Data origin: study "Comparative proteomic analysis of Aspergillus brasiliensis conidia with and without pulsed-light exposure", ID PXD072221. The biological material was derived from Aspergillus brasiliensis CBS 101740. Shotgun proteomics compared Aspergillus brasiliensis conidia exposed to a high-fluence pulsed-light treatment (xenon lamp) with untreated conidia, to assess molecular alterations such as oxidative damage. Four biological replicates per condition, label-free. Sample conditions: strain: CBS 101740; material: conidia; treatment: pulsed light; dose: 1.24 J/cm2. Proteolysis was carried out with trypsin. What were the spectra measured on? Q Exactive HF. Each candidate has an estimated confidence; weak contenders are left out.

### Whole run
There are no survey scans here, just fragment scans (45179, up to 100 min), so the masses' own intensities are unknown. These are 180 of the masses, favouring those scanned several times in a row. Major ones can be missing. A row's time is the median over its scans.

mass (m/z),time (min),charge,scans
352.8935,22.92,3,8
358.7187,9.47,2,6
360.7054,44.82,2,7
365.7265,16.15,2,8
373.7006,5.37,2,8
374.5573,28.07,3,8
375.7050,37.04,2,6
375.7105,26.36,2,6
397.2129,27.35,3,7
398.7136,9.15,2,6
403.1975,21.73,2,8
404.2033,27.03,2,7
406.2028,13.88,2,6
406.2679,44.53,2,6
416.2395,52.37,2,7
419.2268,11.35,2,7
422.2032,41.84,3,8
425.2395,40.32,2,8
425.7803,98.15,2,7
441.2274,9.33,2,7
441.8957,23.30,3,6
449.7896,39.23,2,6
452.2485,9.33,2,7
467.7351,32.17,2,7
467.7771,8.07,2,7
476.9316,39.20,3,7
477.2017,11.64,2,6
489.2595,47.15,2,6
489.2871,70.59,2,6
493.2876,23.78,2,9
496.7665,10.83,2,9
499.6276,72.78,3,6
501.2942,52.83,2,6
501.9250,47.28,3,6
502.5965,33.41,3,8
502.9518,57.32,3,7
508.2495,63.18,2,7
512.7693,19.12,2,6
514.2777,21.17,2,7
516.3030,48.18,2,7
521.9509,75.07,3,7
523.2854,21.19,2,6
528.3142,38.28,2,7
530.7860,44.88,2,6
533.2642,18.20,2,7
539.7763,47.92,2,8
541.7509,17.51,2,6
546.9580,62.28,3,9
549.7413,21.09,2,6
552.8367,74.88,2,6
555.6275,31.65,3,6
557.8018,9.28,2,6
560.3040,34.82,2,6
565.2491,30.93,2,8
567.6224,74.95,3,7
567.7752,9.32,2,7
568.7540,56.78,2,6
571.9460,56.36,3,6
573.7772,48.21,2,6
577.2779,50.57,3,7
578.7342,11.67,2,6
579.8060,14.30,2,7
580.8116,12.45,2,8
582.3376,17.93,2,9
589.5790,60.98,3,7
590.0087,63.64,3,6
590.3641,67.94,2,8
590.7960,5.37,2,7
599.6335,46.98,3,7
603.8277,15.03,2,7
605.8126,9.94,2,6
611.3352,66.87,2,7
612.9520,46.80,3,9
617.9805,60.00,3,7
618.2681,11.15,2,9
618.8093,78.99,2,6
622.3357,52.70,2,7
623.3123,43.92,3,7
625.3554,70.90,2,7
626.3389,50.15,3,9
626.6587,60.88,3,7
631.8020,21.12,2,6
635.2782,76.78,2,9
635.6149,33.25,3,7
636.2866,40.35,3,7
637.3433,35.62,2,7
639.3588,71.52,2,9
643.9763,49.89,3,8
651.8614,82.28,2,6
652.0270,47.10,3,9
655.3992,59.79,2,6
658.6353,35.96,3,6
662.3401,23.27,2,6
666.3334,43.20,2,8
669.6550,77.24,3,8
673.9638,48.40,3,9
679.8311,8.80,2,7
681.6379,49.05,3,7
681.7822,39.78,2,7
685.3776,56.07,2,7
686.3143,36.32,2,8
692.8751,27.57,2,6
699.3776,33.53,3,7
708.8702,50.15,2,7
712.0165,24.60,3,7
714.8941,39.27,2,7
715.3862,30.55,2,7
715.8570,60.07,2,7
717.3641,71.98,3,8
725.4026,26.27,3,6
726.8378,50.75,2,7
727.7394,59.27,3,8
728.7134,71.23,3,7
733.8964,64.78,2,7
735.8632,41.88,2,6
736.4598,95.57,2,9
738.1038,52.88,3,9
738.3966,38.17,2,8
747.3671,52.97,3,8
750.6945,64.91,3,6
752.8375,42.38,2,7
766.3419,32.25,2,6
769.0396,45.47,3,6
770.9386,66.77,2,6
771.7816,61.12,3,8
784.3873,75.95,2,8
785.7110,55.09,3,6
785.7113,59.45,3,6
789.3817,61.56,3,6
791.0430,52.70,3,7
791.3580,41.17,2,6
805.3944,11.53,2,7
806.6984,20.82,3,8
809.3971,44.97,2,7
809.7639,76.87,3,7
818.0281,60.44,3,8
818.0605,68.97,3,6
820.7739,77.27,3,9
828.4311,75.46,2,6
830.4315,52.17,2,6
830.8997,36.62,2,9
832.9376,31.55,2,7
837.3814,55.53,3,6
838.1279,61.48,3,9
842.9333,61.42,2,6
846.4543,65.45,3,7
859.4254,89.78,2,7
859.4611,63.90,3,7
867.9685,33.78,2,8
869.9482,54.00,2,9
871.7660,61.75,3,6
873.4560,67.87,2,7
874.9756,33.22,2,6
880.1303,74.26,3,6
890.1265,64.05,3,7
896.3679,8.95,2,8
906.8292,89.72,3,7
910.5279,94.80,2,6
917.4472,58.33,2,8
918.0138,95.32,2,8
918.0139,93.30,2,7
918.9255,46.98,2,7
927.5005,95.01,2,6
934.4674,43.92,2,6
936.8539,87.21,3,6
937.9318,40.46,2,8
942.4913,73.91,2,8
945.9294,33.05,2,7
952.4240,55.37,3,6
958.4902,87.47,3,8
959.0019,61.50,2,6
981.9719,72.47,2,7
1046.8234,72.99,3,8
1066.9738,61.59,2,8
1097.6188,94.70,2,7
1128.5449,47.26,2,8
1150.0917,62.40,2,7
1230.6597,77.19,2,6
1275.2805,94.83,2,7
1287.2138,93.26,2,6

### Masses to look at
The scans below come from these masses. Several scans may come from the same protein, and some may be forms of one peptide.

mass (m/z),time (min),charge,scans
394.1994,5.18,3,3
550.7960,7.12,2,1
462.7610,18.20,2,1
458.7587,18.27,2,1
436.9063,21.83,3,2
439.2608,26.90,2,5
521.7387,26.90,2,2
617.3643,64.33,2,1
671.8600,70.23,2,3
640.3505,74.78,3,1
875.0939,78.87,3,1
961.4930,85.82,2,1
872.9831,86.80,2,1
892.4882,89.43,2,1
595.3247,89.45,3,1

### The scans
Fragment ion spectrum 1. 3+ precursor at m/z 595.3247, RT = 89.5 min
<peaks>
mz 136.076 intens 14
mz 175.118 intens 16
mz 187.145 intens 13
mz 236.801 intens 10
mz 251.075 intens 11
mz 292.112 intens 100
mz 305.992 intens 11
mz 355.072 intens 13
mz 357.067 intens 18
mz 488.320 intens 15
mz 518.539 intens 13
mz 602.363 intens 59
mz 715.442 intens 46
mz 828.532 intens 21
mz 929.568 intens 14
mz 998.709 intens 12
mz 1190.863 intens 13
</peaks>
Proposed peptide: QTYYDALTLINSLLR - 0.90
From: DM2 domain-containing protein (ASPBRDRAFT_155725, A0A1L9UG55)
Fragment matches: immonium Y 136.076 | y1 175.118 | y4 488.320 | y5 602.363 | y6 715.442 | y7 828.532 | y8 929.568

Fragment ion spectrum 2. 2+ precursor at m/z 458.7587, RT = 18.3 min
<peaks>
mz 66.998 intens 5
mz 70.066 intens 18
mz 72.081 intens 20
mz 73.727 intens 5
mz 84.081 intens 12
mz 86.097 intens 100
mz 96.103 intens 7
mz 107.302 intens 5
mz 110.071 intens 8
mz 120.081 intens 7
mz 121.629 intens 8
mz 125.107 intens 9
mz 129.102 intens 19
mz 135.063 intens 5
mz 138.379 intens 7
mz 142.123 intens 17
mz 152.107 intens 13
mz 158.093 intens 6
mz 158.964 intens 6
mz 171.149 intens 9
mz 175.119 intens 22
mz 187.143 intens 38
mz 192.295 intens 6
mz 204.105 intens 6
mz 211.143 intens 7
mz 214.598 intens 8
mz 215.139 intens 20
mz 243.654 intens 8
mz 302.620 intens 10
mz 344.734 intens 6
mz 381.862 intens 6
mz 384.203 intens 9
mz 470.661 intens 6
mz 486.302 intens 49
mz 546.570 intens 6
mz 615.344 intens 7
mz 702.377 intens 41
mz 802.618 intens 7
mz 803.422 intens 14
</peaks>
Proposed peptide: LTSEPLTR - 0.99
From: Cytochrome P450 (ASPBRDRAFT_119291, A0A1L9UT29)
Fragment matches: immonium P 70.066 | immonium L/I 86.097 | y1-NH3 158.093 | y1 175.119 | a2 187.143 | internal PL 211.143 | b2 215.139 | y4(2+) 243.654 | y4 486.302 | y5 615.344 | y6 702.377 | y7 803.422

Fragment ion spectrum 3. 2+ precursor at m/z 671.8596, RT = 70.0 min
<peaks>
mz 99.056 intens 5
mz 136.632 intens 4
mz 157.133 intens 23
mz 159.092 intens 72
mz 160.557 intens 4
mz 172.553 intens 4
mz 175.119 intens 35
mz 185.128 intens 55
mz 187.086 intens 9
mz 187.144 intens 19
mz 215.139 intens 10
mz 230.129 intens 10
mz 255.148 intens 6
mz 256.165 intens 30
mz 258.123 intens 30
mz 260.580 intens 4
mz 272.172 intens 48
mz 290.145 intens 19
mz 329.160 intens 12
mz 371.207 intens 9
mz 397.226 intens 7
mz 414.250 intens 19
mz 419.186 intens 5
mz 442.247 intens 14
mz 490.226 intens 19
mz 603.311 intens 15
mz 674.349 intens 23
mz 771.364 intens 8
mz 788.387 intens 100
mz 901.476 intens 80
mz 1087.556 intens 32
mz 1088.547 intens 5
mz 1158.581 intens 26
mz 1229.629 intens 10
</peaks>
Proposed peptide: LAAWINALAEDR - 0.99
From: Aspergillus nuclease S(1) (ASPBRDRAFT_167619, A0A1L9V2S2)
Fragment matches: a2 157.133 | immonium W 159.092 | y1 175.119 | b2 185.128 | internal AW-CO 230.129 | b3 256.165 | internal AW 258.123 | y2 290.145 | y6-NH3(2+) 329.160 | internal AWI 371.207 | a4 414.250 | y3 419.186 | b4 442.247 | y4 490.226 | y5 603.311 | y6 674.349 | y7-NH3 771.364 | y7 788.387 | y8 901.476 | y9 1087.556 | y10 1158.581 | y11 1229.629

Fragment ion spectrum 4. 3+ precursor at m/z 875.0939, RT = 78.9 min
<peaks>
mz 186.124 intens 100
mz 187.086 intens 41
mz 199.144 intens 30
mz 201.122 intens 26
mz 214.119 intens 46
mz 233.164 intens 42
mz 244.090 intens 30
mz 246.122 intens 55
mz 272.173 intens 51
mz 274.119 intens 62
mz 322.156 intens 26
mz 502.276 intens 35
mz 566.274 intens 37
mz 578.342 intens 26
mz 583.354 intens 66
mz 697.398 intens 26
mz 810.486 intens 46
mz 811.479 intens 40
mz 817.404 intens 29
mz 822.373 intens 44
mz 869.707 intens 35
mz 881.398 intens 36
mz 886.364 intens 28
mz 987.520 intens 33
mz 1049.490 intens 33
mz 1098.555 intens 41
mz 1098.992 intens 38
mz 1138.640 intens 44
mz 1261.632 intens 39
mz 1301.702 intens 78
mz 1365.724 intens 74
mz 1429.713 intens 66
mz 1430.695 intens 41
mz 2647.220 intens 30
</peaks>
Proposed peptide: SWSFASQ[Deamidated]AAEKPAPLGIWEPFM[Oxidation]R - 0.55 or SWSFASQAAEKPAPLGIWEPFM[Oxidation]R isolated at M+1 - 0.30 or another sequence or form - 0.15
From: Sialidase domain-containing protein (ASPBRDRAFT_50009, A0A1L9UZ85)
Fragment matches (first sequence): a2 246.122 | b2 274.119 | y2 322.156 | y4-CH4SO 502.276 | y4 566.274 | y6-CH4SO 817.404 | y6 881.398 | y10 1261.632 | y12-CH4SO 1365.724 | y12 1429.713

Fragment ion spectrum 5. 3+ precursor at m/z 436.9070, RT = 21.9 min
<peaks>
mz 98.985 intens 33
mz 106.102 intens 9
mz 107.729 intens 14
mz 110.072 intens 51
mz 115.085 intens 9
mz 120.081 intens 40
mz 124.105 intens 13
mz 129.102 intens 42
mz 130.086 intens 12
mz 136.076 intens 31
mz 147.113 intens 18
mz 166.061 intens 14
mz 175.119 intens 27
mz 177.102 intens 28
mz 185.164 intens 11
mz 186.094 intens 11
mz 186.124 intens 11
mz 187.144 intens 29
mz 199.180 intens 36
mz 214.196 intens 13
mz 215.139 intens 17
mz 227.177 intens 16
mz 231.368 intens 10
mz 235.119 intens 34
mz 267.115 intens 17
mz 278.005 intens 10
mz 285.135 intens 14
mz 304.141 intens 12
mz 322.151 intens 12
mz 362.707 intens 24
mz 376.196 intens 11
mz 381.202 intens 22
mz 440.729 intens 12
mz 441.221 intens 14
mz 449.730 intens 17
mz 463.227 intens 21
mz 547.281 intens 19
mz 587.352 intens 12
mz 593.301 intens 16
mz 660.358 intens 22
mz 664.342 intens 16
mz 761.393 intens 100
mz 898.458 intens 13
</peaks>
Proposed peptide: LLSPHPAGTYPR - 0.99
From: Sialidase domain-containing protein (ASPBRDRAFT_50009, A0A1L9UZ85)
Fragment matches: immonium H 110.072 | immonium Y 136.076 | y1 175.119 | a2 199.180 | b2 227.177 | internal PH 235.119 | internal SPH-H2O 304.141 | internal SPH 322.151 | y7(2+) 381.202 | y8-H2O(2+) 440.729 | y8-NH3(2+) 441.221 | y8(2+) 449.730 | y5 593.301 | y6 664.342 | y7 761.393 | y8 898.458

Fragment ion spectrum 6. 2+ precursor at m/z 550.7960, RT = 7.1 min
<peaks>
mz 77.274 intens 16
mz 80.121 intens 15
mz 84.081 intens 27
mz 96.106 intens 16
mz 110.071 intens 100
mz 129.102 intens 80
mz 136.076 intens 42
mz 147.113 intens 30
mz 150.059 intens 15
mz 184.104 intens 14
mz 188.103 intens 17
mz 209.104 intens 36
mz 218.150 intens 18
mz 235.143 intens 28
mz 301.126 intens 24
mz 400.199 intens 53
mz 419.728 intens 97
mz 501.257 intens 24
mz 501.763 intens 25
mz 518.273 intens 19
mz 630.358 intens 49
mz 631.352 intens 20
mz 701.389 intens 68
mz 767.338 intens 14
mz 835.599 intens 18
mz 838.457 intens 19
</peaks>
Proposed peptide: VYHALGNQAK - 0.99
From: DM2 domain-containing protein (ASPBRDRAFT_155725, A0A1L9UG55)
Fragment matches: immonium K-NH3 84.081 | immonium H 110.071 | y1-H2O 129.102 | immonium Y 136.076 | y1 147.113 | internal HA 209.104 | y2 218.150 | a2 235.143 | b3 400.199 | y8(2+) 419.728 | y9(2+) 501.257 | y9(2+) 13C 501.763 | y6 630.358 | y7 701.389 | y8 838.457

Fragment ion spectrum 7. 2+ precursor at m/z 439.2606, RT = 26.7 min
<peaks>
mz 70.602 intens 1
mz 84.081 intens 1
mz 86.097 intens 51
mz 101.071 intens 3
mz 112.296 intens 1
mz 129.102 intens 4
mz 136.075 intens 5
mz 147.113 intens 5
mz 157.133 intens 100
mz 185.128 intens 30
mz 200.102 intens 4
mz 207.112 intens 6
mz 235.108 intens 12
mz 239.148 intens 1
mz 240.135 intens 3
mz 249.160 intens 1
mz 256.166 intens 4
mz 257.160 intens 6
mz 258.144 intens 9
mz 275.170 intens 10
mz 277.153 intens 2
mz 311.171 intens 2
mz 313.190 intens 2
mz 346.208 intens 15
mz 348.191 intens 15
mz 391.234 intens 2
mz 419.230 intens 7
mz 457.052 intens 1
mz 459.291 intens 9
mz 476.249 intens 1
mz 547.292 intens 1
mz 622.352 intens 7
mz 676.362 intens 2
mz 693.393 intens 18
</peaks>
Proposed peptide: AIAYLAQK - 0.99
From: Aspergillus nuclease S(1) (ASPBRDRAFT_167619, A0A1L9V2S2)
Fragment matches: immonium K-NH3 84.081 | immonium L/I 86.097 | immonium Q 101.071 | y1-H2O 129.102 | immonium Y 136.075 | y1 147.113 | a2 157.133 | b2 185.128 | internal AQ 200.102 | internal AY-CO 207.112 | internal AY 235.108 | internal YL-CO 249.160 | b3 256.166 | y2-H2O 257.160 | y2-NH3 258.144 | y2 275.170 | internal YL 277.153 | y3 346.208 | internal IAY 348.191 | a4 391.234 | b4 419.230 | y4 459.291 | internal YLAQ 476.249 | y5 622.352 | y6-NH3 676.362 | y6 693.393

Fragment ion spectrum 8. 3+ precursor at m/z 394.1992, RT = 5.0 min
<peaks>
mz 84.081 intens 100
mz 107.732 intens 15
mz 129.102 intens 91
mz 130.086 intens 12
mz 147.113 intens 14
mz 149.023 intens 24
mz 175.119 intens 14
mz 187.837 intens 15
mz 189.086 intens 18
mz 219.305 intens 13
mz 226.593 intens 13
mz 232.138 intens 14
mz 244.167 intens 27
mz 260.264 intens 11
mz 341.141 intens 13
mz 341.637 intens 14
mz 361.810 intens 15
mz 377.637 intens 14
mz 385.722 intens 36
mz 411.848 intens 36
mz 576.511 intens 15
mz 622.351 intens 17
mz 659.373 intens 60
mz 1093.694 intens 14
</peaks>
Proposed peptide: no peptide assigned

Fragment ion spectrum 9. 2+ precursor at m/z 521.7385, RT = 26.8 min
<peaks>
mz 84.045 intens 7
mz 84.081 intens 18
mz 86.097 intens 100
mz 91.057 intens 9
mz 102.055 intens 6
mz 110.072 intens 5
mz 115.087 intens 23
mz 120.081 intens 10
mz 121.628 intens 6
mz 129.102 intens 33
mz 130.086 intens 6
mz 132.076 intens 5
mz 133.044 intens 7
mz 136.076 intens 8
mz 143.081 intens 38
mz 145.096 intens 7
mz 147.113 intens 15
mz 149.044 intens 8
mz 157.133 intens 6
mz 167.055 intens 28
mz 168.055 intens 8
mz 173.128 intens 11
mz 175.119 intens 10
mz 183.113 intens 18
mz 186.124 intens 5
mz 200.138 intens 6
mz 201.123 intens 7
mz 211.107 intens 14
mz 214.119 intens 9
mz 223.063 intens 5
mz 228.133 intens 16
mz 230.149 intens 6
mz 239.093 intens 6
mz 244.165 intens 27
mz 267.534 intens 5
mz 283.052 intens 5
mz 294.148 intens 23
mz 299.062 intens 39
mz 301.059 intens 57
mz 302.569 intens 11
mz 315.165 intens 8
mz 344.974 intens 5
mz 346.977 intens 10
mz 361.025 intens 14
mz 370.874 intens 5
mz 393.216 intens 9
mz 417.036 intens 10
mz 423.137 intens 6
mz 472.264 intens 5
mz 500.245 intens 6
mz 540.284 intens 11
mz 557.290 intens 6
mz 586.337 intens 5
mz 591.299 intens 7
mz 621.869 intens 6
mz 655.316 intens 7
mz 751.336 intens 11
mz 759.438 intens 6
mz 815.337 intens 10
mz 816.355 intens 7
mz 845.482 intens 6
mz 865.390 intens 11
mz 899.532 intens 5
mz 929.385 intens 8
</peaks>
Proposed peptide: LNC[Carbamidomethyl]DFVM[Oxidation]K - 0.99
From: Aspergillus nuclease S(1) (ASPBRDRAFT_167619, A0A1L9V2S2)
Fragment matches: immonium K-NH3 84.081 | immonium L/I 86.097 | immonium F 120.081 | y1-H2O 129.102 | y1-NH3 130.086 | immonium C(cam) 133.044 | y1 147.113 | a2 200.138 | b2-NH3 211.107 | b2 228.133 | y2-CH4SO 230.149 | y2 294.148 | y3 393.216 | y4 540.284 | y5 655.316 | y6 815.337 | y7-CH4SO 865.390 | y7 929.385

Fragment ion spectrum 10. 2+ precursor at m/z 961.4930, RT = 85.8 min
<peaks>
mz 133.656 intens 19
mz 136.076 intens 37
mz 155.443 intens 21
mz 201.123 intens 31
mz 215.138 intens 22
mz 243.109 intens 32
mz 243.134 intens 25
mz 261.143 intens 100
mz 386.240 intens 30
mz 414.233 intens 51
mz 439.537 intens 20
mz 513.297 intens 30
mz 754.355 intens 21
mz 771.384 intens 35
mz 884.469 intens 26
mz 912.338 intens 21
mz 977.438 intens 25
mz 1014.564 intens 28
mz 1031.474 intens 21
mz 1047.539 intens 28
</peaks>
Proposed peptide: LSNVVEELYTNQASLLE - 0.90
From: DM2 domain-containing protein (ASPBRDRAFT_155725, A0A1L9UG55)
Fragment matches: immonium Y 136.076 | b2 201.123 | internal NQ 243.109 | y2-H2O 243.134 | y2 261.143 | a4 386.240 | b4 414.233 | b5 513.297 | b7-NH3 754.355 | b7 771.384 | b8 884.469 | b9 1047.539

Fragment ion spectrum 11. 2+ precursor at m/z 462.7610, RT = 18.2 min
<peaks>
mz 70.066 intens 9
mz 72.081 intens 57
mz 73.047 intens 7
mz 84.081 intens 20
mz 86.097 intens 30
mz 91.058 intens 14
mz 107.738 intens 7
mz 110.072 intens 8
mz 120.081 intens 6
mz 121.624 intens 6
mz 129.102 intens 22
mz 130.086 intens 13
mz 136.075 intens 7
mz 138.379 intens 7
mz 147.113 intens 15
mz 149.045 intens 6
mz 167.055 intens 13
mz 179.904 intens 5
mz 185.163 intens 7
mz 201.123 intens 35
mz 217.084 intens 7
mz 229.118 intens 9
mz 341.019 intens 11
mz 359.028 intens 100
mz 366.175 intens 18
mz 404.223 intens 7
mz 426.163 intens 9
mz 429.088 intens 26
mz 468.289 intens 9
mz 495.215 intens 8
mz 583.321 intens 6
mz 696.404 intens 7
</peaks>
Proposed peptide: VELDHIAK - 0.98
From: DM2 domain-containing protein (ASPBRDRAFT_155725, A0A1L9UG55)
Fragment matches: immonium V 72.081 | immonium K-NH3 84.081 | immonium L/I 86.097 | immonium H 110.072 | y1-H2O 129.102 | y1-NH3 130.086 | y1 147.113 | a2 201.123 | b2 229.118 | internal LDH 366.175 | y7-H2O(2+) 404.223 | y4 468.289 | internal ELDH 495.215 | y5 583.321 | y6 696.404

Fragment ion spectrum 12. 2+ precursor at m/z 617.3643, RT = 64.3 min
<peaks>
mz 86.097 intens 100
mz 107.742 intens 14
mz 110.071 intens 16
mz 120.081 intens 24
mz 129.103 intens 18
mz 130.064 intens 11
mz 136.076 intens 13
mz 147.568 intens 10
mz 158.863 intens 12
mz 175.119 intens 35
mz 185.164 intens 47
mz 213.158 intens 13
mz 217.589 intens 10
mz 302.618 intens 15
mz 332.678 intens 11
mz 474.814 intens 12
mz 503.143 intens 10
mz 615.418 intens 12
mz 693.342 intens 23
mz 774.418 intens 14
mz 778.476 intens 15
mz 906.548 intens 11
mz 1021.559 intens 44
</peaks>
Proposed peptide: LVDQYTILLR - 0.99
From: SURP motif domain-containing protein (ASPBRDRAFT_167938, A0A1L9V2Y2)
Fragment matches: immonium L/I 86.097 | immonium Y 136.076 | y1 175.119 | a2 185.164 | b2 213.158 | y5 615.418 | y6 778.476 | y7 906.548 | y8 1021.559

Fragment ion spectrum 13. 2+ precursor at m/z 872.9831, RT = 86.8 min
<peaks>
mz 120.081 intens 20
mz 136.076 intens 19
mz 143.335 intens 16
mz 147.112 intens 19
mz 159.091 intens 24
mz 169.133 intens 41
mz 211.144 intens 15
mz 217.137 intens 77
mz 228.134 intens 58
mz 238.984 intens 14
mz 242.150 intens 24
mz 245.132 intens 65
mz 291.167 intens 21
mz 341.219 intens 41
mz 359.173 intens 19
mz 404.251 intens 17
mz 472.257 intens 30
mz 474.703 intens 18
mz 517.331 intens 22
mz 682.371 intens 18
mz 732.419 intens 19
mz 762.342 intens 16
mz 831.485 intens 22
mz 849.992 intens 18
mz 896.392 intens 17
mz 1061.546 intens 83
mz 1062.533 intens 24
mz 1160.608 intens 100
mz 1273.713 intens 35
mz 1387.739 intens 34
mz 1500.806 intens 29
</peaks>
Proposed peptide: IMLNLVDDVTNLLGSK - 0.99
From: DM2 domain-containing protein (ASPBRDRAFT_155725, A0A1L9UG55)
Fragment matches: y1 147.112 | a2 217.137 | internal LN 228.134 | b2 245.132 | y3 291.167 | internal LNL 341.219 | internal MLN 359.173 | y4 404.251 | b4 472.257 | y5 517.331 | y7 732.419 | y8 831.485 | y10 1061.546 | y11 1160.608 | y12 1273.713 | y13 1387.739 | y14 1500.806

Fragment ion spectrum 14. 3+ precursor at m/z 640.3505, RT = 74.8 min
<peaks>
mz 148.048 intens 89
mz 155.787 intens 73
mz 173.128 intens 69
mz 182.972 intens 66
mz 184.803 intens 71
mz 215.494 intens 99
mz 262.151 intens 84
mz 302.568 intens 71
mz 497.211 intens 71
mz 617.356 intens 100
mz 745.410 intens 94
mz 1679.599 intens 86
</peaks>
Proposed peptide: LDDKLM[Oxidation]LVEVQLLESR isolated at M+2 - 0.60 or another sequence or form - 0.40
From: DM2 domain-containing protein (ASPBRDRAFT_155725, A0A1L9UG55), if the peptide is right
Fragment matches: y2 262.151 | y5 617.356 | y6 745.410

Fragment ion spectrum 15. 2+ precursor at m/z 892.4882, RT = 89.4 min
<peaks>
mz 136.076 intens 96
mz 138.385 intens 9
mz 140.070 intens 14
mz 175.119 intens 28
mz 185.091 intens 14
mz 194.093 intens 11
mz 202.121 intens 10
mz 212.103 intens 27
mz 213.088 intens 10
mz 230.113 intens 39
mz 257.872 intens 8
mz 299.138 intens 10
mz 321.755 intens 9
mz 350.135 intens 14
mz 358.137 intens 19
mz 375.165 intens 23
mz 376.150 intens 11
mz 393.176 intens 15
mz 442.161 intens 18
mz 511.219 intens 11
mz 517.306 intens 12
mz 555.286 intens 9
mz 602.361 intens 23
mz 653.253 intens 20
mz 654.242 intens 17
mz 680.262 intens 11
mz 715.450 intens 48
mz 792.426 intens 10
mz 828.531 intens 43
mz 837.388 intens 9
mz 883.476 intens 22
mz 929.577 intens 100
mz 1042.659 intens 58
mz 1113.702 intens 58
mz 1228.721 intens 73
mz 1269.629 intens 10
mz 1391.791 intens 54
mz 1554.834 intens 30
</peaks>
Same neutral mass as scan 1, at another charge and at about the same time. The peaks in common include scan 1's y1, y5, y6, y7 and y8.
Proposed peptide: QTYYDALTLINSLLR - 0.90
From: DM2 domain-containing protein (ASPBRDRAFT_155725, A0A1L9UG55)
Fragment matches: immonium Y 136.076 | y1 175.119 | a2 202.121 | b2-H2O 212.103 | b2-NH3 213.088 | b2 230.113 | internal YDA 350.135 | b3-H2O 375.165 | b3-NH3 376.150 | b3 393.176 | internal YYD 442.161 | y5 602.361 | b5-H2O 653.253 | b5-NH3 654.242 | y6 715.450 | y7 828.531 | b7-H2O 837.388 | precursor-H2O(2+) 883.476 | y8 929.577 | y9 1042.659 | y10 1113.702 | y11 1228.721 | y12 1391.791 | y13 1554.834

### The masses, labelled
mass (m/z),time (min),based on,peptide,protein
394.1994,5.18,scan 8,unknown,-
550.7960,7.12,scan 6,VYHALGNQAK,DM2 domain-containing protein (A0A1L9UG55)
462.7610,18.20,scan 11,VELDHIAK,DM2 domain-containing protein (A0A1L9UG55)
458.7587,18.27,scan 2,LTSEPLTR,Cytochrome P450 (A0A1L9UT29)
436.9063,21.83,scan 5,LLSPHPAGTYPR,Sialidase domain-containing protein (A0A1L9UZ85)
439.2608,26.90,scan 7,AIAYLAQK,Aspergillus nuclease S(1) (A0A1L9V2S2)
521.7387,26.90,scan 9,LNC[Carbamidomethyl]DFVM[Oxidation]K,Aspergillus nuclease S(1) (A0A1L9V2S2)
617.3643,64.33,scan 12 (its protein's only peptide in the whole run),LVDQYTILLR,SURP motif domain-containing protein (A0A1L9V2Y2) (rests on one peptide)
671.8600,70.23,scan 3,LAAWINALAEDR,Aspergillus nuclease S(1) (A0A1L9V2S2)
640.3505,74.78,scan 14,LDDKLM[Oxidation]LVEVQLLESR isolated at M+2 (uncertain),"DM2 domain-containing protein (A0A1L9UG55), if the peptide is right"
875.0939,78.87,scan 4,SWSFASQ[Deamidated]AAEKPAPLGIWEPFM[Oxidation]R (uncertain),Sialidase domain-containing protein (A0A1L9UZ85)
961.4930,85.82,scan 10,LSNVVEELYTNQASLLE,DM2 domain-containing protein (A0A1L9UG55)
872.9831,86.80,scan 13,IMLNLVDDVTNLLGSK,DM2 domain-containing protein (A0A1L9UG55)
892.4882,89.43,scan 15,QTYYDALTLINSLLR,DM2 domain-containing protein (A0A1L9UG55)
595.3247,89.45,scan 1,QTYYDALTLINSLLR,DM2 domain-containing protein (A0A1L9UG55)

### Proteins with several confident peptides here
- Scans 1, 6, 10, 11, 13 and 15: 5 peptides of DM2 domain-containing protein (ASPBRDRAFT_155725, A0A1L9UG55). These scans cover residues 142-156, 177-186, 260-275, 346-353 and 408-424 of its 986 residues. Scan 14 may belong here too.
- Scans 3, 7 and 9: 3 peptides of Aspergillus nuclease S(1) (ASPBRDRAFT_167619, A0A1L9V2S2). These scans cover residues 28-35, 243-250 and 284-295 of its 310 residues.
- Scans 4 and 5: 2 peptides of Sialidase domain-containing protein (ASPBRDRAFT_50009, A0A1L9UZ85). These scans cover residues 53-64 and 156-178 of its 378 residues.